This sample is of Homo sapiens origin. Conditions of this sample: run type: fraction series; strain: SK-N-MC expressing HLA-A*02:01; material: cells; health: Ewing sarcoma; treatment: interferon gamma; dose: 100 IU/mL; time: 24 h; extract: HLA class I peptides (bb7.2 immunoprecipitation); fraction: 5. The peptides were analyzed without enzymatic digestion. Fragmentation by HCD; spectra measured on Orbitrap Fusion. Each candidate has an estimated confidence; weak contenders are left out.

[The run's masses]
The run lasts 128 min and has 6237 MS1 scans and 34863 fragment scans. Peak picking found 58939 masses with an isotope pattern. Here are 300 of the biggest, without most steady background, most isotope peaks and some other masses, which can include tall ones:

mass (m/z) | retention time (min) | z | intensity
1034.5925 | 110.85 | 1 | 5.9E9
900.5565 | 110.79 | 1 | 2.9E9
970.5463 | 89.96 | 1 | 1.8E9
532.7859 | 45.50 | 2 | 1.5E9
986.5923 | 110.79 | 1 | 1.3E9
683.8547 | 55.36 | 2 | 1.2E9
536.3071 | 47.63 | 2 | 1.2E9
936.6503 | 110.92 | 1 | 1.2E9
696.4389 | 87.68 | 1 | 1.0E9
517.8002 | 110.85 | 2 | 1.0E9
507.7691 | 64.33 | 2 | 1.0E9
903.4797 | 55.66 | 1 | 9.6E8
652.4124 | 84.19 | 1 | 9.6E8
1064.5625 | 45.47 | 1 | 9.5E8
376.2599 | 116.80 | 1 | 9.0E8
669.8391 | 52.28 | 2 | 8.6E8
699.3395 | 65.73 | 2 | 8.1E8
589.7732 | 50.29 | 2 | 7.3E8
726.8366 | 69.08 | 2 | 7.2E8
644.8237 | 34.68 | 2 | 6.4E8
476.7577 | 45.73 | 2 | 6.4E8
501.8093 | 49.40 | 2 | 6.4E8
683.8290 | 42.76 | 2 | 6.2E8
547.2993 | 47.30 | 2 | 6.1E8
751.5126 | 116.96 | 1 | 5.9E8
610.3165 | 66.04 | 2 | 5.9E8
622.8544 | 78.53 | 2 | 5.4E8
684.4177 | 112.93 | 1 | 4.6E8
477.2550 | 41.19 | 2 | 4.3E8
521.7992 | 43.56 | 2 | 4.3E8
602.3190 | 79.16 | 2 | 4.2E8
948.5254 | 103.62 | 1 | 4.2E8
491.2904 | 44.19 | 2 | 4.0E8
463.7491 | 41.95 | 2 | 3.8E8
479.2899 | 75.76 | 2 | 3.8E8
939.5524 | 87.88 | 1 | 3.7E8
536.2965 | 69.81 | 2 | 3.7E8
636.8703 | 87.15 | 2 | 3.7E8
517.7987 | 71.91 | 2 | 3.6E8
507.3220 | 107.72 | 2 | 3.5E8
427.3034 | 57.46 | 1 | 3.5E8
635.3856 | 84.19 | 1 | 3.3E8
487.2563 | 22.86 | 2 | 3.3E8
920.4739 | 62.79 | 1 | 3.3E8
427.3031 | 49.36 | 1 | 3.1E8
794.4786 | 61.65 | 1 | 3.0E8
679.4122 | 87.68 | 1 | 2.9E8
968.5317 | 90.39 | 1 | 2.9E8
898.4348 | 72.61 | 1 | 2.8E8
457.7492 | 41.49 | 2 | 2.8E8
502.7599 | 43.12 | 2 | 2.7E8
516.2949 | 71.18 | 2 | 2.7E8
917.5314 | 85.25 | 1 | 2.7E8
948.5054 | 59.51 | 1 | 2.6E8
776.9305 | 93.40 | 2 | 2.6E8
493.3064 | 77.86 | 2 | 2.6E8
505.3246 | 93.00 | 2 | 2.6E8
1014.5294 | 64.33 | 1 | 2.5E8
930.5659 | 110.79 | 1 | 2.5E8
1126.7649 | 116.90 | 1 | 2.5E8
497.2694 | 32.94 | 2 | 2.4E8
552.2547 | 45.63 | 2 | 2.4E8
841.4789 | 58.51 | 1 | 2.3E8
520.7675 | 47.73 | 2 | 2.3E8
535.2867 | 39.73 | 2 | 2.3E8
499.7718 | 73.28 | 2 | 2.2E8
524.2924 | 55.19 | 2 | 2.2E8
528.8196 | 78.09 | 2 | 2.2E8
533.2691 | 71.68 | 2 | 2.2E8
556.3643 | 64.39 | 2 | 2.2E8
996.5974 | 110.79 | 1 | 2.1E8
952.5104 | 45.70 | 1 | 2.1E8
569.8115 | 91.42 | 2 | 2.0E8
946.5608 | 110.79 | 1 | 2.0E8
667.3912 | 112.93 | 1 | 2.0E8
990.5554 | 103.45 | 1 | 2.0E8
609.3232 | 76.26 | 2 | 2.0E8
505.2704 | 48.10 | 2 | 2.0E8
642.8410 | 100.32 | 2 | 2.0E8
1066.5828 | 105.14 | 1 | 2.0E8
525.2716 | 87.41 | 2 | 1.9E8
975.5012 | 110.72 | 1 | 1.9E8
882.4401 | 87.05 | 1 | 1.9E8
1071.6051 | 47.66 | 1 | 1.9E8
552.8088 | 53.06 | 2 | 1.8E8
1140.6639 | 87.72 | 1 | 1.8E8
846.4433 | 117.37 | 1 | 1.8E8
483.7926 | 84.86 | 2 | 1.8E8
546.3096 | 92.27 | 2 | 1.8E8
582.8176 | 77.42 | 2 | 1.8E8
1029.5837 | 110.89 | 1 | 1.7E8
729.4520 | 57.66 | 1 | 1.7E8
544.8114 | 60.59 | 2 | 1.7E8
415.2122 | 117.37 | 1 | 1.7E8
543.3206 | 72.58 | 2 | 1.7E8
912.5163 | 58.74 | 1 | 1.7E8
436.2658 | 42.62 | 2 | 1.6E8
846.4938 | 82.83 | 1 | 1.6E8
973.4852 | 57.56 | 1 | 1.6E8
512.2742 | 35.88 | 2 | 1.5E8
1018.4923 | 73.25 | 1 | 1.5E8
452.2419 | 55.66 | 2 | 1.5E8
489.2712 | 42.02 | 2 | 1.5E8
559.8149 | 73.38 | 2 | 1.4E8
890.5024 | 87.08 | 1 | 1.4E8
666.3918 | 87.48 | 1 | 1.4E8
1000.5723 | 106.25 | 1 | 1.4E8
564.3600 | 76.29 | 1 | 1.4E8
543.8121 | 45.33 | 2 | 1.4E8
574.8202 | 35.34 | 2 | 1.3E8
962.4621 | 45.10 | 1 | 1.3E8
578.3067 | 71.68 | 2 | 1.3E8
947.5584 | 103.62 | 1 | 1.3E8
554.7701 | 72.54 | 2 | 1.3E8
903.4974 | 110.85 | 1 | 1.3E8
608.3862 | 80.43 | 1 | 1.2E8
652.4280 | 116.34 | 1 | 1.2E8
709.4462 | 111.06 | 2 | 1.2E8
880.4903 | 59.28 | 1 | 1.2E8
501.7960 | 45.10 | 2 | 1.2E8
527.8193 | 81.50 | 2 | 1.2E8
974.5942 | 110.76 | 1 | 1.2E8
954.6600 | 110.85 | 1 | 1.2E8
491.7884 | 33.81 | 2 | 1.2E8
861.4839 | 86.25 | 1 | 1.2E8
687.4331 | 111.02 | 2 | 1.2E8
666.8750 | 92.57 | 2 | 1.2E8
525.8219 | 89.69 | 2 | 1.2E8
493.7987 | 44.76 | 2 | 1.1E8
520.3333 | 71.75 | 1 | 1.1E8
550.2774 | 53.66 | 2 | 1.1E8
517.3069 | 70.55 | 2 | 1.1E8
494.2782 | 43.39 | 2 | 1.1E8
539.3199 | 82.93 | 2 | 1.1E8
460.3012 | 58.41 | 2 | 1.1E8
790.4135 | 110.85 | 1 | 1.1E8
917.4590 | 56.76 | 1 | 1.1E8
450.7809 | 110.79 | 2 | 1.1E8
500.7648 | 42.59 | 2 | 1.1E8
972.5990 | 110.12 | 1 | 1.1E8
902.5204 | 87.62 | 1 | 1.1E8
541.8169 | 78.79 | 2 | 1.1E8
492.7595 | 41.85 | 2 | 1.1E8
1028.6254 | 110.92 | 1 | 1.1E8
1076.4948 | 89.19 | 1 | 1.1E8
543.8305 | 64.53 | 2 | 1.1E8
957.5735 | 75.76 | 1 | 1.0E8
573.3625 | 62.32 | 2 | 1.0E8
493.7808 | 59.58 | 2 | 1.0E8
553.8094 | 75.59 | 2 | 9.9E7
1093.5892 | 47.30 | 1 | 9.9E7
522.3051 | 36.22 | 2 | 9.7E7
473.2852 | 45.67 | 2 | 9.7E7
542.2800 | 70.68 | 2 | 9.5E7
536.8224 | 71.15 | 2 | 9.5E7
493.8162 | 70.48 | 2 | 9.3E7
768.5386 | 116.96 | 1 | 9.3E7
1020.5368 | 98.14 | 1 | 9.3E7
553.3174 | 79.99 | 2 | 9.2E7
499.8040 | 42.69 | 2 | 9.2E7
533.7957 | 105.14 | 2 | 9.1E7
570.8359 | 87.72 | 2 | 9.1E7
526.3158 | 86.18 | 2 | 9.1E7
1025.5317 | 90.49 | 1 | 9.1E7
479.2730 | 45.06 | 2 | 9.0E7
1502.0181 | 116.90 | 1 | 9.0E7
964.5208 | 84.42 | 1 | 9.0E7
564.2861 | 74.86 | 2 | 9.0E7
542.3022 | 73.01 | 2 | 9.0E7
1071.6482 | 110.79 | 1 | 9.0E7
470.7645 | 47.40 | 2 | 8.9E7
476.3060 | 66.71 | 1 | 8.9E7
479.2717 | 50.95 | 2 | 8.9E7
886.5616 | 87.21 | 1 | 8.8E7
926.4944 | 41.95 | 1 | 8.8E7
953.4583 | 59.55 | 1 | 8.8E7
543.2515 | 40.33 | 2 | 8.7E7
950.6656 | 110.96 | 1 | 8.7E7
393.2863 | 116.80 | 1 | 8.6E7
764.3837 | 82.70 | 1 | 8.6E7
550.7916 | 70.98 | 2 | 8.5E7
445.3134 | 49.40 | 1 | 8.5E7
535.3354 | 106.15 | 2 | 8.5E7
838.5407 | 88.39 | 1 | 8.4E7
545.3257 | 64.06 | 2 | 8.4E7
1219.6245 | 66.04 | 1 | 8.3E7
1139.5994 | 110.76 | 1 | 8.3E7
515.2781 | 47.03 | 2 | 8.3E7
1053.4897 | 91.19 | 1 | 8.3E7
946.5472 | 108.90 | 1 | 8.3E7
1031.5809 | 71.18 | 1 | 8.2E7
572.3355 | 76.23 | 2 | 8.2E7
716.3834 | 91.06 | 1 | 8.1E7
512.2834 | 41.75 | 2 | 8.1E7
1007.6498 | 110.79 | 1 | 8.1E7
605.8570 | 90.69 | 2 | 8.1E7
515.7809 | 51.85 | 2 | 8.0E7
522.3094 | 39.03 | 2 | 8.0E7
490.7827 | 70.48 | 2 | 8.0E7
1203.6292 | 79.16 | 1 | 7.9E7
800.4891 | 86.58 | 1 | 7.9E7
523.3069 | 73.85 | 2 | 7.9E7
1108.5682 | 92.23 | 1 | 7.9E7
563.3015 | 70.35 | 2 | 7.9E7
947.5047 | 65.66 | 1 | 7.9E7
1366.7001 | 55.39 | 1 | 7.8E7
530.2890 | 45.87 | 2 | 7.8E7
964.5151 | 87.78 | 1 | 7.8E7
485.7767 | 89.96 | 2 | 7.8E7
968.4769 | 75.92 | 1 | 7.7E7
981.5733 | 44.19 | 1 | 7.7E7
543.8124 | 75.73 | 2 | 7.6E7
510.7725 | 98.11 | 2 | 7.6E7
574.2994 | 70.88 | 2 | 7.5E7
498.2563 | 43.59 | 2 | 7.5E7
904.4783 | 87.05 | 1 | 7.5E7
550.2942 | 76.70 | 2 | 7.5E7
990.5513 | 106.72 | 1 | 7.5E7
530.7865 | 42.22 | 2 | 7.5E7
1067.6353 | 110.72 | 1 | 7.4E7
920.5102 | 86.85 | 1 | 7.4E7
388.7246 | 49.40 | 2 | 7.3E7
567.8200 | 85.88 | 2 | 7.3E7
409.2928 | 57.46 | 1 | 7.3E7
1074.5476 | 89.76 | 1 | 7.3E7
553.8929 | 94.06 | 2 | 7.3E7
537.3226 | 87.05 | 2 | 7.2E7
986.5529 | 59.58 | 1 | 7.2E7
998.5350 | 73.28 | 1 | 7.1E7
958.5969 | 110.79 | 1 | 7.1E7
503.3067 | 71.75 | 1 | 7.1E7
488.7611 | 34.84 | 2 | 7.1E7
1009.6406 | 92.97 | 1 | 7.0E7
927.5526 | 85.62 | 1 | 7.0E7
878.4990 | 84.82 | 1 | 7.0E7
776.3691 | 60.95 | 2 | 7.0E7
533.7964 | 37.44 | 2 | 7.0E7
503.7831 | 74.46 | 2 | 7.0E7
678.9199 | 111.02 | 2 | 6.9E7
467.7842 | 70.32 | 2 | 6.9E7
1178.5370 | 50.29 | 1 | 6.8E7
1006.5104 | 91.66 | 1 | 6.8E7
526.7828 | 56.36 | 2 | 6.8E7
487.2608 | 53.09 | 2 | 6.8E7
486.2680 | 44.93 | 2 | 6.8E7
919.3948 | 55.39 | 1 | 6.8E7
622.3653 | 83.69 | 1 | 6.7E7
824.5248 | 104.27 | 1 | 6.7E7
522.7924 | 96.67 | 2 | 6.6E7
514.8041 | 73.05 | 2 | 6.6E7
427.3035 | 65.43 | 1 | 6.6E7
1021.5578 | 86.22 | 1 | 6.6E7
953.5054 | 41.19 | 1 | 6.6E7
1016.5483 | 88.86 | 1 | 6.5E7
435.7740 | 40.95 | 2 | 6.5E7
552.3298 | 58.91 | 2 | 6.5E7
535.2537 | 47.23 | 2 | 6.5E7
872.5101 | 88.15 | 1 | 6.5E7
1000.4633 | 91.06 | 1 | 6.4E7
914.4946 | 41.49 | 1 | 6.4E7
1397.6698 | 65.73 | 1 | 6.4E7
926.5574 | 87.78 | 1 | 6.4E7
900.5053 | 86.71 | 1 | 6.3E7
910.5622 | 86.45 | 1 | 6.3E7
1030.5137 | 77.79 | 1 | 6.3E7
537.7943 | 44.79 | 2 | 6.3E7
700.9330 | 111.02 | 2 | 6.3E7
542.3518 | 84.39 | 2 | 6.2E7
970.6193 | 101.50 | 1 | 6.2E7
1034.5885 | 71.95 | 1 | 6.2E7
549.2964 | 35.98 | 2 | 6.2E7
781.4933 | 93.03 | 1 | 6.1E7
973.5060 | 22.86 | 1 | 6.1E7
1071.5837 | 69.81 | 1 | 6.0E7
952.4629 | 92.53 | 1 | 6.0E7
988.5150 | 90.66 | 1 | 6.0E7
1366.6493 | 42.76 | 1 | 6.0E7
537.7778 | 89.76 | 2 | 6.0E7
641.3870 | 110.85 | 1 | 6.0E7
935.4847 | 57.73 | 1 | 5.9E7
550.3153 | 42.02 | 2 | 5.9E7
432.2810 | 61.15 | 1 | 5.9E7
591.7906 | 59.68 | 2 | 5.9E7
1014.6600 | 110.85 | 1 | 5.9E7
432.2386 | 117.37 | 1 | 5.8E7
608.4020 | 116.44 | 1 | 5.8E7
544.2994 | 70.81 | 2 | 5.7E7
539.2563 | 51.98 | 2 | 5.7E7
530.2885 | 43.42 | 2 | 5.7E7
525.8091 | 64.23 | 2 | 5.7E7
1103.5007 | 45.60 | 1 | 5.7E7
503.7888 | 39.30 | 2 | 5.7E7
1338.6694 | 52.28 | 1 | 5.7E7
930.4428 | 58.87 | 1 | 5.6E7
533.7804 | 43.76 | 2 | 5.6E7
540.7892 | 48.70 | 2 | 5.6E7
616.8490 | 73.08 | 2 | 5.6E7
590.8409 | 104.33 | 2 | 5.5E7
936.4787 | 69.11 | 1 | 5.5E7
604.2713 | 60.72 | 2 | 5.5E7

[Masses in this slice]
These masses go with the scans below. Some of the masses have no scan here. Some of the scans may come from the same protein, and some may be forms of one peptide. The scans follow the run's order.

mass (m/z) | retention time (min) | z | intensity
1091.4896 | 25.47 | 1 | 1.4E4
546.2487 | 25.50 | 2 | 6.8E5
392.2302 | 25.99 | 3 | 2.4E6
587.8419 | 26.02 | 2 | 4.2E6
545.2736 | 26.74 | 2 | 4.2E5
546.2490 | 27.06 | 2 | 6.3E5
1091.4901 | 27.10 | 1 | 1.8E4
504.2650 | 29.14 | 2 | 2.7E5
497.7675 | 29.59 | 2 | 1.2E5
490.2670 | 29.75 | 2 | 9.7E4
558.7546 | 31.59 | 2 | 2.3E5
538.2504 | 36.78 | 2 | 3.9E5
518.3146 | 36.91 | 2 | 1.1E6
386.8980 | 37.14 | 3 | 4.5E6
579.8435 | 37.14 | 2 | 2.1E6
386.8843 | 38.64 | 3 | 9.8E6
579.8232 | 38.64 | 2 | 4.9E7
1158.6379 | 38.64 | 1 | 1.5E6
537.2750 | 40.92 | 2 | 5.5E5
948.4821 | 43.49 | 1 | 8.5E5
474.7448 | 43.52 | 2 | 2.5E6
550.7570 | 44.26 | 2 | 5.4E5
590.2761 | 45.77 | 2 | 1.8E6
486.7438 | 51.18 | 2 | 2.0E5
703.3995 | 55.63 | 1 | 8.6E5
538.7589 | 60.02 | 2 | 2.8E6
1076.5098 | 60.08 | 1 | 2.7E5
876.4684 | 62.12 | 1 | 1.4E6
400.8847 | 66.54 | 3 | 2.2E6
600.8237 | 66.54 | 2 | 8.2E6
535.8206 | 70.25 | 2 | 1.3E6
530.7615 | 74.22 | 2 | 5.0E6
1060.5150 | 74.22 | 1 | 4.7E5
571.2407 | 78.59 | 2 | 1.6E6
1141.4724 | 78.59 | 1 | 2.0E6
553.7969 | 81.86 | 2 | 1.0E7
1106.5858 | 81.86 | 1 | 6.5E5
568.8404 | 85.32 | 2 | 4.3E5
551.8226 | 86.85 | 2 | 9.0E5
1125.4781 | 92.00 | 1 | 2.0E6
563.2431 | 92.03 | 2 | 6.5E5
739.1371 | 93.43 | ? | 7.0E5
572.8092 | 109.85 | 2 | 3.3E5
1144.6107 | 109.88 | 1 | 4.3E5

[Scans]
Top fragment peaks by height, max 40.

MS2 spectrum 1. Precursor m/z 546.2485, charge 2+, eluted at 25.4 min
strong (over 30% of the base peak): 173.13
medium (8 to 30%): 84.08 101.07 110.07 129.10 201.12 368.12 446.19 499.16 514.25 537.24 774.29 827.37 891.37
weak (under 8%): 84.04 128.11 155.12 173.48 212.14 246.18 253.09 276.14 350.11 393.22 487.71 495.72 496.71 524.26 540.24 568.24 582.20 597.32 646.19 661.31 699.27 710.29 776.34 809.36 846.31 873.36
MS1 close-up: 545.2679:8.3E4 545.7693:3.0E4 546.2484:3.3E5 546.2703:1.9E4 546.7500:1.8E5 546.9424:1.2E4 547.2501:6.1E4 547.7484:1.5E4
Matches: {"TVDDHMM(+15.99)KV": "99%"}
Assigned peaks: 246.18 (y2); 393.22 (y3); 524.26 (y4); 661.31 (y5); 776.34 (y6); 891.37 (y7); 446.19 (y7++); 495.72 (y8++); 201.12 (b2); 568.24 (b5); 699.27 (b6); 846.31 (b7); 487.71 (b8++); 597.32 (y5-CH4SO); 827.37 (y7-CH4SO); 873.36 (y7-H2O); 173.13 (a2); 540.24 (a5); 514.25 (precursor-CH4SO++); 537.24 (precursor-H2O++); 253.09 (DH internal); 276.14 (M(+15.99)K internal); 368.12 (DDH internal); 499.16 (DDHM internal); 84.08 (imm. K-NH3); 110.07 (imm. H)

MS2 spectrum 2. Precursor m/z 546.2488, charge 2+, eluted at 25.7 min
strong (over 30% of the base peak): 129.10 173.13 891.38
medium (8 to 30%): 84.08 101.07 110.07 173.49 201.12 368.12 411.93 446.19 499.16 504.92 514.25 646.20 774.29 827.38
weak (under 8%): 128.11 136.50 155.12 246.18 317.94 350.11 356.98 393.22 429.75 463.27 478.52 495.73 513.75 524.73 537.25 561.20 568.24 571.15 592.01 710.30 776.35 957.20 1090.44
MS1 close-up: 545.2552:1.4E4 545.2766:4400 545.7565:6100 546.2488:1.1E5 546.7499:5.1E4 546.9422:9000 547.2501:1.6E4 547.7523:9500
The same precursor as scan 1 and at about the same time. Shared peaks include scan 1's b2, b5, y2, y3, y6, y7, y7++ and y8++.
Matches: {"TVDDHMM(+15.99)KV": "95%"}
Assigned peaks: 246.18 (y2); 393.22 (y3); 776.35 (y6); 891.38 (y7); 446.19 (y7++); 495.73 (y8++); 201.12 (b2); 568.24 (b5); 827.38 (y7-CH4SO); 173.13 (a2); 514.25 (precursor-CH4SO++); 537.25 (precursor-H2O++); 368.12 (DDH internal); 499.16 (DDHM internal); 84.08 (imm. K-NH3); 110.07 (imm. H)

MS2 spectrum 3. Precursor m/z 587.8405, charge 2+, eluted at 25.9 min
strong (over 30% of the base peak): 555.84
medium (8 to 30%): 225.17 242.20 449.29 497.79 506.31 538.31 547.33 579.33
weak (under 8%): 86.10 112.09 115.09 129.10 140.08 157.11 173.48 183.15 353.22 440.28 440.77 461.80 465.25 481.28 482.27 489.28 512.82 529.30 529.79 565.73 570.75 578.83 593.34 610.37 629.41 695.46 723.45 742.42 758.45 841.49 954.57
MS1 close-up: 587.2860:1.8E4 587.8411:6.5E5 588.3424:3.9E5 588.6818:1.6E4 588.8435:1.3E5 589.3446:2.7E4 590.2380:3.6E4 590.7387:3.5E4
Matches: {"RIM(+15.99)EKIRNV": "90%"}
Assigned peaks: 629.41 (y5); 758.45 (y6); 529.30 (b8++); 841.49 (y7-CH4SO); 954.57 (y8-CH4SO); 482.27 (b4-CH4SO); 610.37 (b5-CH4SO); 723.45 (b6-CH4SO); 242.20 (a2); 555.84 (precursor-CH4SO++); 578.83 (precursor-H2O++); 579.33 (precursor-NH3++); 86.10 (imm. L/I); 112.09 (imm. R-NH3)

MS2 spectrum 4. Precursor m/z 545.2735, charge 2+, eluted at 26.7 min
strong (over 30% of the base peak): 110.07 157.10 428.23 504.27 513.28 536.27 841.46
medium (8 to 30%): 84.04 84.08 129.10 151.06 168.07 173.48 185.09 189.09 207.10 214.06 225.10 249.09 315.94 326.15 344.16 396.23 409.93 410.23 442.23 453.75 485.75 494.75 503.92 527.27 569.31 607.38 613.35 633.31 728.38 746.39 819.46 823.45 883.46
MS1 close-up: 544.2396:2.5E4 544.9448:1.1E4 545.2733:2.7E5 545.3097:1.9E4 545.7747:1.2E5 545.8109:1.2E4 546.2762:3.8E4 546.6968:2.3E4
Matches: {"TM(+15.99)LDRLHST": "99%"}
Assigned peaks: 207.10 (y2); 344.16 (y3); 613.35 (y5); 728.38 (y6); 841.46 (y7); 494.75 (y8++); 249.09 (b2); 633.31 (b5); 746.39 (b6); 883.46 (b7); 442.23 (b7++); 485.75 (b8++); 189.09 (y2-H2O); 326.15 (y3-H2O); 823.45 (y7-H2O); 185.09 (b2-CH4SO); 569.31 (b5-CH4SO); 819.46 (b7-CH4SO); 513.28 (precursor-CH4SO++); 536.27 (precursor-H2O++); 225.10 (HS internal); 110.07 (imm. H)

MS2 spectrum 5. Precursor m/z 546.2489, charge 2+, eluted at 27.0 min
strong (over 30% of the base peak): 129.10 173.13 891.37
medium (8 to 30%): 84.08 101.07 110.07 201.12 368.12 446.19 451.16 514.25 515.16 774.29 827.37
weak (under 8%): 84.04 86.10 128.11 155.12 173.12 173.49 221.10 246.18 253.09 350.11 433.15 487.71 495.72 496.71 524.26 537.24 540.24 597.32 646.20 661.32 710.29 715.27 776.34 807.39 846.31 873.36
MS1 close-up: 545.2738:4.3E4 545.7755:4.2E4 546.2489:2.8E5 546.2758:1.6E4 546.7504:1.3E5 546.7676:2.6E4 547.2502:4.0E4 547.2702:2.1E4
Same precursor as scan 2. A modification may sit on another residue here, which would move the fragments between the two sites. Recurring here: that scan's b2, y2, y6, y7, y7++ and y8++.
Matches: {"TVDDHM(+15.99)MKV": "90%", "TVDDHMM(+15.99)KV": "10%"}
Localization is not certain.
Assigned peaks (top candidate): 246.18 (y2); 524.26 (y4); 661.32 (y5); 776.34 (y6); 891.37 (y7); 446.19 (y7++); 495.72 (y8++); 201.12 (b2); 715.27 (b6); 846.31 (b7); 487.71 (b8++); 597.32 (y5-CH4SO); 827.37 (y7-CH4SO); 873.36 (y7-H2O); 173.13 (a2); 514.25 (precursor-CH4SO++); 537.24 (precursor-H2O++); 253.09 (DH internal); 368.12 (DDH internal); 515.16 (DDHM(+15.99) internal); 84.08 (imm. K-NH3); 110.07 (imm. H)

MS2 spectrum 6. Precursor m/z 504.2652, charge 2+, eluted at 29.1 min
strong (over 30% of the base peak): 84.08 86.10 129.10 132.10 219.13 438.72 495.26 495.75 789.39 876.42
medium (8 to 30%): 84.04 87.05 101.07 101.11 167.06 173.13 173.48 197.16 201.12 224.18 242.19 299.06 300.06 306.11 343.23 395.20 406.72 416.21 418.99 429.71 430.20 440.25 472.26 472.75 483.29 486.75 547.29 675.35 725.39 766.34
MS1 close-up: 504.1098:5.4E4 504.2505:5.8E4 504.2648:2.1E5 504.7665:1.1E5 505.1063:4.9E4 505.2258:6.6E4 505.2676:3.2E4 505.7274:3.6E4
Matches: {"KLTGM(+15.99)QNSL": "99%"}
Assigned peaks: 132.10 (y1); 219.13 (y2); 766.34 (y7); 242.19 (b2); 343.23 (b3); 547.29 (b5); 675.35 (b6); 789.39 (b7); 395.20 (b7++); 876.42 (b8); 438.72 (b8++); 201.12 (y2-H2O); 224.18 (b2-H2O); 483.29 (b5-CH4SO); 725.39 (b7-CH4SO); 429.71 (b8-H2O++); 430.20 (b8-NH3++); 101.11 (a1); 472.26 (precursor-CH4SO++); 495.26 (precursor-H2O++); 495.75 (precursor-NH3++); 306.11 (TGM(+15.99) internal); 84.04 (imm. Q-NH3); 84.08 (imm. K-NH3); 86.10 (imm. L/I); 87.05 (imm. N); 101.07 (imm. Q)

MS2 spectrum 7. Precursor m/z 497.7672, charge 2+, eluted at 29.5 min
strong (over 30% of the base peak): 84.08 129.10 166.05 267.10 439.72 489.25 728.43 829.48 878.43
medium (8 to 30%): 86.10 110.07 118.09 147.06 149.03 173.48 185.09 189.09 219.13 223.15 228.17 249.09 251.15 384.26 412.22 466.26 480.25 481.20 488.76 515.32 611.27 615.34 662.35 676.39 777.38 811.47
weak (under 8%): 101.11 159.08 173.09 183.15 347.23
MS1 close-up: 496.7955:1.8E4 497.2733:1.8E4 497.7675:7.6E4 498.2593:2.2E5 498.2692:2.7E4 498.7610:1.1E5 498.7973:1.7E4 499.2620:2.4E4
Matches: {"KLAASGSITM(+15.99)": "90%"}
Assigned peaks: 166.05 (y1); 267.10 (y2); 611.27 (y6); 384.26 (b4); 615.34 (b7); 728.43 (b8); 829.48 (b9); 249.09 (y2-H2O); 811.47 (b9-H2O); 101.11 (a1); 488.76 (precursor-H2O++); 489.25 (precursor-NH3++); 84.08 (imm. K-NH3); 86.10 (imm. L/I)
Likely also present: KVSTVM(+15.99)DTV (2+), giving 118.09 (y1); 219.13 (y2); 228.17 (b2); 481.20 (y4); 515.32 (b5); 662.35 (b6); 777.38 (b7); 878.43 (b8)

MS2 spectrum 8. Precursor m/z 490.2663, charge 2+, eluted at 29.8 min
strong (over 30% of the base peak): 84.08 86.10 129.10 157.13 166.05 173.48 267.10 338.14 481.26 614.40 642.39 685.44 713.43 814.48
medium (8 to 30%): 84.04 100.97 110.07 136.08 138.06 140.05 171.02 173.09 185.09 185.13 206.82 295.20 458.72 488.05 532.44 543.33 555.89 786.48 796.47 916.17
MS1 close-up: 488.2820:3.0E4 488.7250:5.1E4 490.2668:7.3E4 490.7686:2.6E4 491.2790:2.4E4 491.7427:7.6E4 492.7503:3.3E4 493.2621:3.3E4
Matches: {"RLATTVATM(+15.99)": "99%"}
Assigned peaks: 166.05 (y1); 267.10 (y2); 338.14 (y3); 543.33 (b5); 642.39 (b6); 713.43 (b7); 814.48 (b8); 796.47 (b8-H2O); 614.40 (a6); 685.44 (a7); 786.48 (a8); 481.26 (precursor-H2O++); 157.13 (LA-CO internal); 173.09 (AT internal); 185.13 (LA internal); 86.10 (imm. L/I)

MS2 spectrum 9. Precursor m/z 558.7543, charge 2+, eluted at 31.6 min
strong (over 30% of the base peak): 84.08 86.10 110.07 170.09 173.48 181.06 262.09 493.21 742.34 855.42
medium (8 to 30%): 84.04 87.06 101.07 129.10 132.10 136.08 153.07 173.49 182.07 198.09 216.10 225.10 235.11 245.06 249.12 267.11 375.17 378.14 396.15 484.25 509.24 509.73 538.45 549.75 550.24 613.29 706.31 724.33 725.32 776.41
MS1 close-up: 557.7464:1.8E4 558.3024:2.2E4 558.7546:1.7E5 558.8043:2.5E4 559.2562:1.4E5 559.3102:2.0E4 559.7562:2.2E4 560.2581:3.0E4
Matches: {"NM(+15.99)IEEHSQL": "99%"}
Assigned peaks: 132.10 (y1); 484.25 (y4); 613.29 (y5); 742.34 (y6); 855.42 (y7); 262.09 (b2); 375.17 (b3); 493.21 (b8++); 724.33 (y6-H2O); 198.09 (b2-CH4SO); 245.06 (b2-NH3); 706.31 (b6-CH4SO); 87.06 (a1); 549.75 (precursor-H2O++); 550.24 (precursor-NH3++); 216.10 (SQ internal); 225.10 (HS internal); 267.11 (EH internal); 378.14 (EEH-H2O internal); 396.15 (EEH internal); 509.24 (IEEH internal); 84.04 (imm. E-H2O); 86.10 (imm. L/I); 101.07 (imm. Q); 110.07 (imm. H)

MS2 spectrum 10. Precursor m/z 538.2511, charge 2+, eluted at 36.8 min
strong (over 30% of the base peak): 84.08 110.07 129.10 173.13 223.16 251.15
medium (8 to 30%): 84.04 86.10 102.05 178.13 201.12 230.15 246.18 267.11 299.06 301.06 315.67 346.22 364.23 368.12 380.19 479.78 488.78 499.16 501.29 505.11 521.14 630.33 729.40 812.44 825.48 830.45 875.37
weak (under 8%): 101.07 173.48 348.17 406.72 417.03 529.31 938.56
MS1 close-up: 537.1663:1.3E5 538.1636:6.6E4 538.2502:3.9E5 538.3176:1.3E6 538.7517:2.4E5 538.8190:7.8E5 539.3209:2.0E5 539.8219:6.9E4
Compared with scan 1, this peptide measures about 15.99 Da lighter. The peaks in common include that scan's b2 and y2. Shifted by that mass: scan 1's y7 to 875.37.
Matches: {"TVDDHMMKV": "90%"}
Assigned peaks: 246.18 (y2); 875.37 (y7); 201.12 (b2); 173.13 (a2); 368.12 (DDH internal); 499.16 (DDHM internal); 84.08 (imm. K-NH3); 110.07 (imm. H)
Likely also present: HLIHEVTKV (2+), giving 251.15 (b2); 364.23 (b3); 501.29 (b4); 630.33 (b5); 729.40 (b6); 825.48 (y7); 830.45 (b7); 938.56 (y8)

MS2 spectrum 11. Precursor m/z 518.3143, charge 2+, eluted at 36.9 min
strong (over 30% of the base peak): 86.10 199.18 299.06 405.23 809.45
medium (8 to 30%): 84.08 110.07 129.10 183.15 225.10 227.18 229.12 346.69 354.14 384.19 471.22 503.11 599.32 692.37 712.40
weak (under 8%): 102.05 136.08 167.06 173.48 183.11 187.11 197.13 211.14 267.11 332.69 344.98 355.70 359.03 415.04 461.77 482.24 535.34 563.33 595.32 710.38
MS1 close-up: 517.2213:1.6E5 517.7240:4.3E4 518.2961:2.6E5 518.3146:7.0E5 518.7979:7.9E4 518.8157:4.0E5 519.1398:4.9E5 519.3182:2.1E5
Matches: {"ILPIKSHEV": "99%"}
Assigned peaks: 384.19 (y3); 471.22 (y4); 599.32 (y5); 712.40 (y6); 809.45 (y7); 405.23 (y7++); 461.77 (y8++); 227.18 (b2); 229.12 (y2-H2O); 199.18 (a2); 183.15 (LP-CO internal); 211.14 (LP internal); 225.10 (SH internal); 267.11 (HE internal); 354.14 (SHE internal); 482.24 (KSHE internal); 563.33 (PIKSH internal); 692.37 (PIKSHE internal); 84.08 (imm. K-NH3); 86.10 (imm. L/I); 102.05 (imm. E); 110.07 (imm. H)

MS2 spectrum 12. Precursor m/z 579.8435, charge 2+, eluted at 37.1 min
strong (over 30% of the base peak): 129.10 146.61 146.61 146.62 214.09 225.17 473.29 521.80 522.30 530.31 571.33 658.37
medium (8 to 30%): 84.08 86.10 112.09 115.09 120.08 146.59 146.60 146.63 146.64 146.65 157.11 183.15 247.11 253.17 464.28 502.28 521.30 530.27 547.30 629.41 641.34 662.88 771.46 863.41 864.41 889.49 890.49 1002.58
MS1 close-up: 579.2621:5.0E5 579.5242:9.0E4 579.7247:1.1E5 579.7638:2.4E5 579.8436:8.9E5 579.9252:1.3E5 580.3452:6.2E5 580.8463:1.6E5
Matches: {"RIMEKIRNV": "99%"}
Assigned peaks: 629.41 (y5); 889.49 (y7); 1002.58 (y8); 530.27 (b4); 658.37 (b5); 771.46 (b6); 464.28 (b7++); 521.30 (b8++); 253.17 (b2-NH3); 641.34 (b5-NH3); 502.28 (a4); 571.33 (precursor-NH3++); 84.08 (imm. K-NH3); 86.10 (imm. L/I); 112.09 (imm. R-NH3); 890.49 (y7 13C)

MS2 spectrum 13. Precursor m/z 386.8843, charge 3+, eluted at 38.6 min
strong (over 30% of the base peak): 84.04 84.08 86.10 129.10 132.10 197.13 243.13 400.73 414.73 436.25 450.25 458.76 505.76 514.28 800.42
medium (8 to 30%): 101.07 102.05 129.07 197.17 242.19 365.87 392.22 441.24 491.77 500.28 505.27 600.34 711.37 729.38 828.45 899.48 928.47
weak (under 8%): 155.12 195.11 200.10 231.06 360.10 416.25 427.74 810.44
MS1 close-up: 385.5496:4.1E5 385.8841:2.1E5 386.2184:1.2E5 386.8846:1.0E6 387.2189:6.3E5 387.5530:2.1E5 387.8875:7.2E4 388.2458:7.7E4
Matches: {"KLKDDEVAQL": "99%"}
Assigned peaks: 132.10 (y1); 242.19 (b2); 600.34 (b5); 729.38 (b6); 828.45 (b7); 414.73 (b7++); 899.48 (b8); 450.25 (b8++); 514.28 (b9++); 243.13 (y2-NH3); 711.37 (b6-H2O); 810.44 (b7-H2O); 441.24 (b8-H2O++); 505.27 (b9-H2O++); 505.76 (b9-NH3++); 200.10 (AQ internal); 231.06 (DD internal); 360.10 (DDE internal); 84.04 (imm. E-H2O); 84.08 (imm. K-NH3); 86.10 (imm. L/I); 101.07 (imm. Q); 102.05 (imm. E)

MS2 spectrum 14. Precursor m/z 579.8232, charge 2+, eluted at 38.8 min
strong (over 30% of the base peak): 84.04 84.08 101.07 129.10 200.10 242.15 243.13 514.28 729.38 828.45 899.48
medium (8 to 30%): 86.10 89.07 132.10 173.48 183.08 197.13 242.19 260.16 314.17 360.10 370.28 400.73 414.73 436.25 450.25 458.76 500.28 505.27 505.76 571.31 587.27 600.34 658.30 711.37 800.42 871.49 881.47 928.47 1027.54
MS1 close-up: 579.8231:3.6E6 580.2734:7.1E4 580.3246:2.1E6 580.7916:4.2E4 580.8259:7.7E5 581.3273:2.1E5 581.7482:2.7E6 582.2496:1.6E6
The same neutral mass as scan 13, at another charge and at about the same time. The peaks in common include that scan's b5, b6, b7, b7++, b8, b8++, b9++ and y1.
Matches: {"KLKDDEVAQL": "99%"}
Assigned peaks: 132.10 (y1); 260.16 (y2); 242.19 (b2); 370.28 (b3); 600.34 (b5); 729.38 (b6); 828.45 (b7); 414.73 (b7++); 899.48 (b8); 450.25 (b8++); 1027.54 (b9); 514.28 (b9++); 242.15 (y2-H2O); 243.13 (y2-NH3); 314.17 (y3-NH3); 711.37 (b6-H2O); 881.47 (b8-H2O); 505.27 (b9-H2O++); 505.76 (b9-NH3++); 871.49 (a8); 571.31 (precursor-NH3++); 200.10 (AQ internal); 360.10 (DDE internal); 84.04 (imm. E-H2O); 84.08 (imm. K-NH3); 86.10 (imm. L/I); 101.07 (imm. Q)

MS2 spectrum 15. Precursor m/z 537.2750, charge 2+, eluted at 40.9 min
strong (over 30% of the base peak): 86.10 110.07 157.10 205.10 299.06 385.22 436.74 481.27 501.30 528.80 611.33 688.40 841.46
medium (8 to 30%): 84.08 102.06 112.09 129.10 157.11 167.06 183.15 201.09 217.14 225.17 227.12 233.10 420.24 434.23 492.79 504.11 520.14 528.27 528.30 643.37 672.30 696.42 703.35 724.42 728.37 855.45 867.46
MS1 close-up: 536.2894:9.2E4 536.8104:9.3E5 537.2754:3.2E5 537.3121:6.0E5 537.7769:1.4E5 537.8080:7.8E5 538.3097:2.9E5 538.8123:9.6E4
Against scan 4, the neutral mass is about 16.00 Da lighter. The peaks in common include that scan's y6 and y7. Moved by the same mass, divided by the ion's charge: that scan's b2 to 233.10, b7 to 867.46, b7++ to 434.23.
Matches: {"TMLDRLHST": "90%"}
Assigned peaks: 728.37 (y6); 841.46 (y7); 233.10 (b2); 867.46 (b7); 434.23 (b7++); 102.06 (y1-H2O); 205.10 (a2); 528.27 (precursor-H2O++); 385.22 (LDR internal); 86.10 (imm. L/I); 110.07 (imm. H); 112.09 (imm. R-NH3)

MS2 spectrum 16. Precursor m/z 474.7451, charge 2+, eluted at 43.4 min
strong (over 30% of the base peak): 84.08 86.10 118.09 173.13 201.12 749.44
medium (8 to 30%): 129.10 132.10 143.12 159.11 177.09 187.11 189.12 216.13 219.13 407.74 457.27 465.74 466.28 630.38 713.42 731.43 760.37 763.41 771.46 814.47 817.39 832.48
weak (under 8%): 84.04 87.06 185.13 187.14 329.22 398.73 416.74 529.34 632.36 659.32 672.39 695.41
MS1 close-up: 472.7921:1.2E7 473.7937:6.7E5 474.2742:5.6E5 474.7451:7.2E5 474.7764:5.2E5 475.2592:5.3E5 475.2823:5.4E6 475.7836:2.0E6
Matches: {"KLADQCTGL": "90%"}
Assigned peaks: 132.10 (y1); 189.12 (y2); 659.32 (b6); 760.37 (b7); 817.39 (b8); 465.74 (precursor-H2O++); 84.04 (imm. Q-NH3); 84.08 (imm. K-NH3); 86.10 (imm. L/I)
Likely also present: SLSKITTTV (2+), giving 118.09 (y1); 201.12 (b2); 219.13 (y2); 529.34 (b5); 630.38 (b6); 731.43 (b7); 749.44 (y7); 832.48 (b8)

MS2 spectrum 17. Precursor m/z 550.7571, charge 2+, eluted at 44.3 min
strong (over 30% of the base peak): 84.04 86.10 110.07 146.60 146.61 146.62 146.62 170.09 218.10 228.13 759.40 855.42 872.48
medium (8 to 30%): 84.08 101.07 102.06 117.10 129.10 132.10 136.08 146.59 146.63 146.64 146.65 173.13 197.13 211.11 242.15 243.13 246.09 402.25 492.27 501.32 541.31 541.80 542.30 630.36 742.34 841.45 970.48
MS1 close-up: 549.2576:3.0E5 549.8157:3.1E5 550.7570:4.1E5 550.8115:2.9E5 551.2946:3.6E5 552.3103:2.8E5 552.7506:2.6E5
Compared with scan 9, the neutral mass is about 15.99 Da lighter. The peaks in common include that scan's y1, y6 and y7. Moved by the same mass: that scan's b2 to 246.09.
Matches: {"NMIEEHSQL": "90%"}
Assigned peaks: 132.10 (y1); 742.34 (y6); 855.42 (y7); 246.09 (b2); 242.15 (y2-H2O); 243.13 (y2-NH3); 218.10 (a2); 84.04 (imm. E-H2O); 86.10 (imm. L/I); 101.07 (imm. Q); 102.06 (imm. E); 110.07 (imm. H)
Likely also present: VQIEEVRQV (2+), giving 228.13 (b2); 402.25 (y3); 501.32 (y4); 630.36 (y5); 759.40 (y6); 872.48 (y7)

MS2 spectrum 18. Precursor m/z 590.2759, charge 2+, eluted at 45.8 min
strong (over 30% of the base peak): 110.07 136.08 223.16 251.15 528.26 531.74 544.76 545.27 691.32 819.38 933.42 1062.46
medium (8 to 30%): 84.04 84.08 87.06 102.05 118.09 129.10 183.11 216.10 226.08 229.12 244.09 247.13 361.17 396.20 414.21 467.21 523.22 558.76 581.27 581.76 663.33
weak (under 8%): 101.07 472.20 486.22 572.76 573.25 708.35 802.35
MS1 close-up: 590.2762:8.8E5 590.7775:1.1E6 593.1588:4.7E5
Matches: {"HLYNYQNEV": "99%"}
Assigned peaks: 118.09 (y1); 247.13 (y2); 361.17 (y3); 251.15 (b2); 414.21 (b3); 528.26 (b4); 691.32 (b5); 819.38 (b6); 933.42 (b7); 467.21 (b7++); 1062.46 (b8); 531.74 (b8++); 229.12 (y2-H2O); 472.20 (y4-NH3); 396.20 (b3-H2O); 802.35 (b6-NH3); 523.22 (b8-NH3++); 223.16 (a2); 663.33 (a5); 581.27 (precursor-H2O++); 581.76 (precursor-NH3++); 216.10 (NE-CO internal); 226.08 (NE-H2O internal); 244.09 (NE internal); 84.04 (imm. E-H2O); 87.06 (imm. N); 101.07 (imm. Q); 102.05 (imm. E); 110.07 (imm. H); 136.08 (imm. Y)

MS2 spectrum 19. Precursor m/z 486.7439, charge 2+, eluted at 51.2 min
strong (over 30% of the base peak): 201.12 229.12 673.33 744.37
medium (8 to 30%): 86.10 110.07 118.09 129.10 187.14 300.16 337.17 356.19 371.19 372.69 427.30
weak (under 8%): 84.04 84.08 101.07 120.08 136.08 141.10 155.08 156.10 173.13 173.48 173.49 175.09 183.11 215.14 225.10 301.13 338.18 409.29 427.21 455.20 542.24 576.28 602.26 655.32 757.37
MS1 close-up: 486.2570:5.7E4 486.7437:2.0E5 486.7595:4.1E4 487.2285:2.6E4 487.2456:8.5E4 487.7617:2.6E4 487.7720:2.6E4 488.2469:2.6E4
Matches: {"DIAPGYHSI": "85%"}
Assigned peaks: 356.19 (y3); 576.28 (y5); 673.33 (y6); 337.17 (y6++); 744.37 (y7); 372.69 (y7++); 229.12 (b2); 300.16 (b3); 338.18 (y3-H2O); 655.32 (y6-H2O); 201.12 (a2); 155.08 (PG internal); 225.10 (HS internal); 301.13 (YH internal); 455.20 (PGYH internal); 542.24 (PGYHS internal); 86.10 (imm. L/I); 110.07 (imm. H); 136.08 (imm. Y)

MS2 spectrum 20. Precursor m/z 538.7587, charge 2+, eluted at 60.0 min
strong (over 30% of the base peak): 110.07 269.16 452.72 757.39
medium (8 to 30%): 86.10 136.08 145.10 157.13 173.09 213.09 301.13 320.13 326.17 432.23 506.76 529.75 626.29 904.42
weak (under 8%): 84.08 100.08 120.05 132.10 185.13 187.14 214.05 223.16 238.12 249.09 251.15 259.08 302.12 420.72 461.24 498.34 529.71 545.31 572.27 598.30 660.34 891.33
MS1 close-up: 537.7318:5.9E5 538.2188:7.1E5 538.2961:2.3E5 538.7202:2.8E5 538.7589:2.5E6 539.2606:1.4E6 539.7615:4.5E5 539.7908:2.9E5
Matches: {"ATM(+15.99)PDLYHL": "99%"}
Assigned peaks: 132.10 (y1); 269.16 (y2); 432.23 (y3); 545.31 (y4); 660.34 (y5); 757.39 (y6); 904.42 (y7); 452.72 (y7++); 173.09 (b2); 320.13 (b3); 251.15 (y2-H2O); 420.72 (y7-CH4SO++); 302.12 (b3-H2O); 145.10 (a2); 506.76 (precursor-CH4SO++); 529.75 (precursor-H2O++); 213.09 (PD internal); 249.09 (TM(+15.99) internal); 301.13 (YH internal); 326.17 (PDL internal); 626.29 (PDLYH internal); 86.10 (imm. L/I); 110.07 (imm. H); 136.08 (imm. Y)

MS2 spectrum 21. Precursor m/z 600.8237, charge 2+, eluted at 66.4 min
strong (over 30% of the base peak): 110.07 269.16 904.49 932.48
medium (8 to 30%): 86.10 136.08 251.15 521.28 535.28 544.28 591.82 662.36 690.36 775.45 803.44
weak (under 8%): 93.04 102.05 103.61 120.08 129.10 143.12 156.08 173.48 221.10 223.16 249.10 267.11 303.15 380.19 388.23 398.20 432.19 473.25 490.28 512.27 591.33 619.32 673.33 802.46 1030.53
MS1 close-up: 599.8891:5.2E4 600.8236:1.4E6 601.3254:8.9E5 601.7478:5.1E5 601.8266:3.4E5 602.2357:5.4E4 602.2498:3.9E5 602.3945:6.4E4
Matches: {"GLYREALEHL": "99%"}
Assigned peaks: 269.16 (y2); 398.20 (y3); 1030.53 (y8); 490.28 (b4); 619.32 (b5); 690.36 (b6); 803.44 (b7); 932.48 (b8); 535.28 (b9++); 251.15 (y2-H2O); 380.19 (y3-H2O); 473.25 (b4-NH3); 673.33 (b6-NH3); 143.12 (a2); 591.33 (a5); 662.36 (a6); 775.45 (a7); 904.49 (a8); 591.82 (precursor-H2O++); 249.10 (EH-H2O internal); 267.11 (EH internal); 86.10 (imm. L/I); 102.05 (imm. E); 110.07 (imm. H); 136.08 (imm. Y)

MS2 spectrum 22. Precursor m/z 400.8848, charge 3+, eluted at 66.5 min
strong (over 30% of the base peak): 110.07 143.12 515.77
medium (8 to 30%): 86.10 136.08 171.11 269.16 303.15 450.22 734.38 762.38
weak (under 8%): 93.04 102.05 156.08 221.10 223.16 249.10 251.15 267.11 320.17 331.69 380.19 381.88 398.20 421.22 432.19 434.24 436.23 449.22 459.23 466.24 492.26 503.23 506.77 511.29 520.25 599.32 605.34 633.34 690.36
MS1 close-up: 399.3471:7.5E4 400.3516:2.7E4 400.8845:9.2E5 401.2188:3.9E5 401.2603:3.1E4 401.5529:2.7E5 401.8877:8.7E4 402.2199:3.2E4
Same neutral mass as scan 21, at another charge and at about the same time. Shared peaks include that scan's b6, y2 and y3.
Matches: {"GLYREALEHL": "99%"}
Assigned peaks: 269.16 (y2); 398.20 (y3); 511.29 (y4); 434.24 (y7++); 515.77 (y8++); 381.88 (y9+++); 171.11 (b2); 690.36 (b6); 251.15 (y2-H2O); 380.19 (y3-H2O); 506.77 (y8-H2O++); 143.12 (a2); 249.10 (EH-H2O internal); 267.11 (EH internal); 320.17 (YR internal); 449.22 (YRE internal); 520.25 (YREA internal); 86.10 (imm. L/I); 102.05 (imm. E); 110.07 (imm. H); 136.08 (imm. Y)

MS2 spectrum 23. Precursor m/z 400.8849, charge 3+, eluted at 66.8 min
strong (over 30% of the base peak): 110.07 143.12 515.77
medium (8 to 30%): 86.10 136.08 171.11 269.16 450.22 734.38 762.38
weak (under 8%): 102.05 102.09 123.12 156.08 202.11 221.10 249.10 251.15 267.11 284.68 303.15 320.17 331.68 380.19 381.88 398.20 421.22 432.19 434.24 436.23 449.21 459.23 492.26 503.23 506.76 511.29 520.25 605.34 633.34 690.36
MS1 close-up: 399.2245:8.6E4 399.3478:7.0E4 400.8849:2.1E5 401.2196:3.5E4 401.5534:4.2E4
The same neutral mass as scan 21, at another charge and at about the same time. Shared peaks include that scan's b6, y2 and y3.
Matches: {"GLYREALEHL": "99%"}
Assigned peaks: 269.16 (y2); 398.20 (y3); 511.29 (y4); 434.24 (y7++); 515.77 (y8++); 381.88 (y9+++); 171.11 (b2); 690.36 (b6); 251.15 (y2-H2O); 380.19 (y3-H2O); 506.76 (y8-H2O++); 143.12 (a2); 249.10 (EH-H2O internal); 267.11 (EH internal); 320.17 (YR internal); 449.21 (YRE internal); 520.25 (YREA internal); 86.10 (imm. L/I); 102.05 (imm. E); 110.07 (imm. H); 136.08 (imm. Y)

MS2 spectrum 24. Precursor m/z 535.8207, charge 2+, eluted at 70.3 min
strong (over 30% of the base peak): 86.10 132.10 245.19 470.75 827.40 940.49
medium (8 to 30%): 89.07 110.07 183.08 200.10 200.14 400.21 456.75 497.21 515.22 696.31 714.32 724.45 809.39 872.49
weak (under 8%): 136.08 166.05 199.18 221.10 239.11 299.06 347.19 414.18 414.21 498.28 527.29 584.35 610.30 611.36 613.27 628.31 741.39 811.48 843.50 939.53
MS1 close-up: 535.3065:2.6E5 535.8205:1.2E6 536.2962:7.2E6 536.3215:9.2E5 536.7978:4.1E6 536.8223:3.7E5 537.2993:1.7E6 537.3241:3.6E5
Matches: {"NLNRLISQI": "99%"}
Assigned peaks: 132.10 (y1); 347.19 (y3); 843.50 (y7); 498.28 (b4); 611.36 (b5); 724.45 (b6); 811.48 (b7); 939.53 (b8); 200.14 (a2); 86.10 (imm. L/I)
Likely also present: AQFEHTILL (2+), giving 200.10 (b2); 245.19 (y2); 613.27 (b5); 714.32 (b6); 827.40 (b7); 872.49 (y7); 940.49 (b8)

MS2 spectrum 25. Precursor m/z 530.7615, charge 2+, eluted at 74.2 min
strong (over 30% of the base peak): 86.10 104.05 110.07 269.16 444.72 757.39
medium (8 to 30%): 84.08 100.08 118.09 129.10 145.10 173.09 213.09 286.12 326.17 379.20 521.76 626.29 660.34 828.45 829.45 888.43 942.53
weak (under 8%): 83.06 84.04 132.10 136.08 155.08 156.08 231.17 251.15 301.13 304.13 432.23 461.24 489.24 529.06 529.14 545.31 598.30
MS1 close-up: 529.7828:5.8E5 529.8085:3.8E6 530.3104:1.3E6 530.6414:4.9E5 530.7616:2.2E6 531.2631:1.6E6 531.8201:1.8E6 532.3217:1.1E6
Relative to scan 20, the neutral mass is about 15.99 Da lighter. Recurring here: scan 20's b2, y1, y2, y3, y4, y5 and y6. Moved by the same mass, divided by the ion's charge: that scan's b3 to 304.13, y7 to 888.43, y7++ to 444.72.
Matches: {"ATMPDLYHL": "99%"}
Assigned peaks: 132.10 (y1); 269.16 (y2); 432.23 (y3); 545.31 (y4); 660.34 (y5); 757.39 (y6); 379.20 (y6++); 888.43 (y7); 444.72 (y7++); 173.09 (b2); 304.13 (b3); 251.15 (y2-H2O); 155.08 (b2-H2O); 286.12 (b3-H2O); 145.10 (a2); 521.76 (precursor-H2O++); 213.09 (PD internal); 301.13 (YH internal); 326.17 (PDL internal); 489.24 (PDLY internal); 626.29 (PDLYH internal); 86.10 (imm. L/I); 104.05 (imm. M); 110.07 (imm. H); 136.08 (imm. Y)

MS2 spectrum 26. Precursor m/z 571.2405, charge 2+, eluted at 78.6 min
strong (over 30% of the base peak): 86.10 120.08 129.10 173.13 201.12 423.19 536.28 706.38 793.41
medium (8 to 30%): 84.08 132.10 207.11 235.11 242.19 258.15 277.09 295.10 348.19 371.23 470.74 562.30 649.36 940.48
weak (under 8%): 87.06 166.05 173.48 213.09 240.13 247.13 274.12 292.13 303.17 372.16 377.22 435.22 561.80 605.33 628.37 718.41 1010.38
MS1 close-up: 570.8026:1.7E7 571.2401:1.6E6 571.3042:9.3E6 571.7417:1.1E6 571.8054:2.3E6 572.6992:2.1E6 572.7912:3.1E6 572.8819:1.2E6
Matches: {"M(+15.99)IEQDDFDI": "50%", "ELM(+15.99)DENFDL": "10%"}
The evidence is split between these peptides.
Assigned peaks (top candidate): 132.10 (y1); 247.13 (y2); 1010.38 (b8); 372.16 (b3-H2O); 86.10 (imm. L/I); 120.08 (imm. F)
Likely also present: SLFSGILKEM(+15.99) (2+), giving 166.05 (y1); 201.12 (b2); 295.10 (y2); 348.19 (b3); 423.19 (y3); 435.22 (b4); 536.28 (y4); 605.33 (b6); 649.36 (y5); 706.38 (y6); 718.41 (b7); 793.41 (y7); 940.48 (y8)

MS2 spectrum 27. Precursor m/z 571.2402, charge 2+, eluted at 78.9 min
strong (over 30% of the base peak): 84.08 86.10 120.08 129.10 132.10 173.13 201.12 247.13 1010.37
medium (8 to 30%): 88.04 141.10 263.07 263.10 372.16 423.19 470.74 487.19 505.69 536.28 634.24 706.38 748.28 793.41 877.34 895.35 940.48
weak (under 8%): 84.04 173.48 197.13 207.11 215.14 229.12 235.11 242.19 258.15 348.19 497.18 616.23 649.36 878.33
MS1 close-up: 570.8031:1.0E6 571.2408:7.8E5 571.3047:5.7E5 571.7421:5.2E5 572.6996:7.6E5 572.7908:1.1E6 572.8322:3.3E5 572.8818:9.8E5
Matches: {"ELM(+15.99)DENFDL": "99%"}
Assigned peaks: 132.10 (y1); 247.13 (y2); 634.24 (b5); 748.28 (b6); 895.35 (b7); 1010.37 (b8); 229.12 (y2-H2O); 372.16 (b3-H2O); 487.19 (b4-H2O); 616.23 (b5-H2O); 877.34 (b7-H2O); 878.33 (b7-NH3); 215.14 (a2); 235.11 (FD-CO internal); 263.07 (M(+15.99)D internal); 263.10 (FD internal); 84.04 (imm. E-H2O); 86.10 (imm. L/I); 88.04 (imm. D); 120.08 (imm. F)
Likely also present: SLFSGILKEM(+15.99) (2+), giving 201.12 (b2); 348.19 (b3); 423.19 (y3); 536.28 (y4); 649.36 (y5); 706.38 (y6); 793.41 (y7); 940.48 (y8)

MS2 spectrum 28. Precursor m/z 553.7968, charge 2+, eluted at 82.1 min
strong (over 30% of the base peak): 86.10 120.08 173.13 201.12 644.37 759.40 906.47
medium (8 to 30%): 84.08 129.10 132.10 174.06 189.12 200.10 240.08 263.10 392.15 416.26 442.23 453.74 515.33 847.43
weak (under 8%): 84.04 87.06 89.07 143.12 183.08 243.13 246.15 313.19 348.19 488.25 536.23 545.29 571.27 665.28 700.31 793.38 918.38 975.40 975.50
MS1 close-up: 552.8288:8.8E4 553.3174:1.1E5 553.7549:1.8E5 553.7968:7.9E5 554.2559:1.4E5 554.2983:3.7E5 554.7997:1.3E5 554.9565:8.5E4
Matches: {"SLFDEVRQI": "99%"}
Assigned peaks: 132.10 (y1); 416.26 (y3); 515.33 (y4); 644.37 (y5); 759.40 (y6); 906.47 (y7); 453.74 (y7++); 201.12 (b2); 348.19 (b3); 847.43 (b7); 488.25 (b8++); 243.13 (y2-NH3); 173.13 (a2); 545.29 (precursor-NH3++); 263.10 (FD internal); 392.15 (FDE internal); 84.04 (imm. E-H2O); 86.10 (imm. L/I); 120.08 (imm. F)

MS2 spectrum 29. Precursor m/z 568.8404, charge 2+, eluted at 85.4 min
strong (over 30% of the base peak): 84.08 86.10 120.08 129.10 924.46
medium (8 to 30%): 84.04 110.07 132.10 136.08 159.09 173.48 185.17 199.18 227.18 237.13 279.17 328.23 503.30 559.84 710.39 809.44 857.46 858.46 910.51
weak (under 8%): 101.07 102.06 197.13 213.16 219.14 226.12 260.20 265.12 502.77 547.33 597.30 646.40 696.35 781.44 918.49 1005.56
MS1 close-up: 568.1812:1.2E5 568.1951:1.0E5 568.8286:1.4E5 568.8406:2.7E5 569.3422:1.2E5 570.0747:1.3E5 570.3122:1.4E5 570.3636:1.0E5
Matches: {"ILTYVTWKL": "99%"}
Assigned peaks: 132.10 (y1); 260.20 (y2); 547.33 (y4); 646.40 (y5); 910.51 (y7); 227.18 (b2); 328.23 (b3); 503.30 (b8++); 199.18 (a2); 559.84 (precursor-H2O++); 237.13 (TY-CO internal); 265.12 (TY internal); 84.08 (imm. K-NH3); 86.10 (imm. L/I); 136.08 (imm. Y); 159.09 (imm. W)

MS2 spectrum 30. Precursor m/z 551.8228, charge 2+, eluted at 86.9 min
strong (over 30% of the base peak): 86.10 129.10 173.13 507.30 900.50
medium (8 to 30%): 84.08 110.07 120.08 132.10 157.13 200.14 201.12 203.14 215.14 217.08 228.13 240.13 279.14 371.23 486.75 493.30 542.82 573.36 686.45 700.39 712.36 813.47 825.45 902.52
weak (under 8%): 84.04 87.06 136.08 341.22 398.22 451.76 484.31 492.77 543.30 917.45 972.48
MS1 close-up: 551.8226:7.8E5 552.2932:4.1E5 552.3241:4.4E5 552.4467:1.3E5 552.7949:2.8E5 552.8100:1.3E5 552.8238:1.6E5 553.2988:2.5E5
Matches: {"SLSEIEKLLA": "99%"}
Assigned peaks: 203.14 (y2); 573.36 (y5); 686.45 (y6); 902.52 (y8); 451.76 (y8++); 201.12 (b2); 900.50 (b8); 507.30 (b9++); 173.13 (a2); 542.82 (precursor-H2O++); 217.08 (SE internal); 371.23 (IEK internal); 484.31 (IEKL internal); 84.04 (imm. E-H2O); 84.08 (imm. K-NH3); 86.10 (imm. L/I)
Likely also present: NLINQEIM(+15.99)L (2+), giving 132.10 (y1); 228.13 (b2); 279.14 (y2); 341.22 (b3); 712.36 (b6); 825.45 (b7); 972.48 (b8)

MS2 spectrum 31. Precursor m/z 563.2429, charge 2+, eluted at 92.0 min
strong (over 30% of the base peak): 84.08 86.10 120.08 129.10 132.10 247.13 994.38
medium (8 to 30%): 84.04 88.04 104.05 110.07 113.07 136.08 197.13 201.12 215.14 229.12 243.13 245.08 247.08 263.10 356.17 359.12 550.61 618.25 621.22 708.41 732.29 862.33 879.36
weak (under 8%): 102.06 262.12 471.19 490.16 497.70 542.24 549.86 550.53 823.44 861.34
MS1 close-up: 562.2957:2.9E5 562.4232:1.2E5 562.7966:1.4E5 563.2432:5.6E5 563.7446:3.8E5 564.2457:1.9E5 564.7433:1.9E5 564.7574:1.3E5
Compared with scan 27, the neutral mass is about 15.99 Da lighter. Recurring here: that scan's y1 and y2. Moved by the same mass: that scan's b5 to 618.25, b6 to 732.29, b7 to 879.36, b8 to 994.38.
Matches: {"ELMDENFDL": "99%"}
Assigned peaks: 132.10 (y1); 247.13 (y2); 243.13 (b2); 618.25 (b5); 732.29 (b6); 879.36 (b7); 994.38 (b8); 229.12 (y2-H2O); 356.17 (b3-H2O); 471.19 (b4-H2O); 861.34 (b7-H2O); 862.33 (b7-NH3); 102.06 (a1); 215.14 (a2); 245.08 (DE internal); 247.08 (MD internal); 262.12 (NF internal); 263.10 (FD internal); 359.12 (DEN internal); 490.16 (MDEN internal); 84.04 (imm. E-H2O); 86.10 (imm. L/I); 88.04 (imm. D); 104.05 (imm. M); 120.08 (imm. F)

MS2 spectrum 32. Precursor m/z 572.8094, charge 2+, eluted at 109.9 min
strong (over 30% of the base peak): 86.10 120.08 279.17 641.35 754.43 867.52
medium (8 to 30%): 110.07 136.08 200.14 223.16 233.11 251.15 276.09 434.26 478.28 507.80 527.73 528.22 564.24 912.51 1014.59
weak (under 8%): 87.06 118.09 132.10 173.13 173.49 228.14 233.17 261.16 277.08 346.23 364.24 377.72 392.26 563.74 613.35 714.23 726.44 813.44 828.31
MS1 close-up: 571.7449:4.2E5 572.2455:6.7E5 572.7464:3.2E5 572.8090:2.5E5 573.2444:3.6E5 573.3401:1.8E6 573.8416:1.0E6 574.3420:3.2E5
Matches: {"SLADELALVDV": "90%"}
Assigned peaks: 118.09 (y1); 233.11 (y2); 813.44 (b8); 912.51 (b9); 173.13 (a2); 86.10 (imm. L/I)

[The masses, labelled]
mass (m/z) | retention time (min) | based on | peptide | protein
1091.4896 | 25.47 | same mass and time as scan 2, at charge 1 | TVDDHMM(+15.99)KV | ZNF326
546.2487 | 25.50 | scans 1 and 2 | TVDDHMM(+15.99)KV | ZNF326
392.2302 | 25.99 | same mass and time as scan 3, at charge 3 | RIM(+15.99)EKIRNV | SLFN5
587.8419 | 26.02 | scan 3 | RIM(+15.99)EKIRNV | SLFN5
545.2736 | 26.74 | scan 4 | TM(+15.99)LDRLHST | TRIO
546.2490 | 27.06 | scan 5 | TVDDHM(+15.99)MKV (site uncertain) | ZNF326
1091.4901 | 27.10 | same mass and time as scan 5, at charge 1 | TVDDHM(+15.99)MKV (site uncertain) | ZNF326
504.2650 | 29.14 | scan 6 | KLTGM(+15.99)QNSL | COG7
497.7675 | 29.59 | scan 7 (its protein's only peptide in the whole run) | KLAASGSITM(+15.99) | SLC38A2 (rests on one peptide)
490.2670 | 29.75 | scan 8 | RLATTVATM(+15.99) | COG7
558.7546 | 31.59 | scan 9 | NM(+15.99)IEEHSQL | TRIO
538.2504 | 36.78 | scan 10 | TVDDHMMKV | ZNF326
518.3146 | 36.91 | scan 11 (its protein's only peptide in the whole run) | ILPIKSHEV | CER1 (rests on one peptide)
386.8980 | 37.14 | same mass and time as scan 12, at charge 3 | RIMEKIRNV | SLFN5
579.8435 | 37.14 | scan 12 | RIMEKIRNV | SLFN5
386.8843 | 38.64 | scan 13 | KLKDDEVAQL | LDHB
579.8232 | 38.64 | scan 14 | KLKDDEVAQL | LDHB
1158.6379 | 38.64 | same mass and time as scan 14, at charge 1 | KLKDDEVAQL | LDHB
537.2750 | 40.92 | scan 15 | TMLDRLHST | TRIO
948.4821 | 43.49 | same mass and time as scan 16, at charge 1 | KLADQCTGL | TUBA1B (or a close relative)
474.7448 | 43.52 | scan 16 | KLADQCTGL | TUBA1B (or a close relative)
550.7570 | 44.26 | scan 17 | NMIEEHSQL | TRIO
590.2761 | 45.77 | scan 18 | HLYNYQNEV | LNX2
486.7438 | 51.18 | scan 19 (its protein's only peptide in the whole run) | DIAPGYHSI | BRD8 (rests on one peptide)
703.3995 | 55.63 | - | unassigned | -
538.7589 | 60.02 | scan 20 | ATM(+15.99)PDLYHL | CTNNBL1
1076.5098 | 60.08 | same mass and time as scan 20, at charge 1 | ATM(+15.99)PDLYHL | CTNNBL1
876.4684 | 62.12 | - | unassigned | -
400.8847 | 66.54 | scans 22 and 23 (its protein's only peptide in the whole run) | GLYREALEHL | NAA15 (rests on one peptide)
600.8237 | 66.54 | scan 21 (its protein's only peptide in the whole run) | GLYREALEHL | NAA15 (rests on one peptide)
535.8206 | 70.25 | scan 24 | NLNRLISQI | TUBA1B (or a close relative)
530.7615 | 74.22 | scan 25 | ATMPDLYHL | CTNNBL1
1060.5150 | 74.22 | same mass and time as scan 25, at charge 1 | ATMPDLYHL | CTNNBL1
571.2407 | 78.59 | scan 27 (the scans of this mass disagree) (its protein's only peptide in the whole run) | ELM(+15.99)DENFDL | CALCOCO2 (rests on one peptide)
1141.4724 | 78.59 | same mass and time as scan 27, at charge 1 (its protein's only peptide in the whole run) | ELM(+15.99)DENFDL | CALCOCO2 (rests on one peptide)
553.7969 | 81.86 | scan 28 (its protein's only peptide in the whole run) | SLFDEVRQI | STX18 (rests on one peptide)
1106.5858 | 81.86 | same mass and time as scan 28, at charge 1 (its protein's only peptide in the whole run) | SLFDEVRQI | STX18 (rests on one peptide)
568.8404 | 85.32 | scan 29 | ILTYVTWKL | LDHB
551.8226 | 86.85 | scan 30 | SLSEIEKLLA | ARL4A
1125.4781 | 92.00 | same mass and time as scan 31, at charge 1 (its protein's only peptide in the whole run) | ELMDENFDL | CALCOCO2 (rests on one peptide)
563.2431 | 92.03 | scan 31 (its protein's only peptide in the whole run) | ELMDENFDL | CALCOCO2 (rests on one peptide)
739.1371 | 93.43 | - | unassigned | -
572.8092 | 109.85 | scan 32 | SLADELALVDV | LDHB
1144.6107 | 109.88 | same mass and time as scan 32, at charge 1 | SLADELALVDV | LDHB

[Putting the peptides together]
- Scans 4, 9, 15 and 17: 2 peptides of Triple functional domain protein (TRIO, O75962). These scans cover residues 255-263 and 313-321 of its 3097 residues.
- Scans 6 and 8: 2 peptides of Conserved oligomeric Golgi complex subunit 7 (COG7, P83436). These scans cover residues 153-161 and 757-765 of its 770 residues.
- Scans 13, 14, 29 and 32: 3 peptides of L-lactate dehydrogenase B chain (LDHB, P07195). These scans cover residues 44-54, 143-151 and 308-317 of its 334 residues.
- Scans 16 and 24: 2 peptides of Tubulin alpha-1B chain (TUBA1B, P68363). These scans cover residues 124-132 and 226-234 of its 451 residues. Each could also come from a close relative.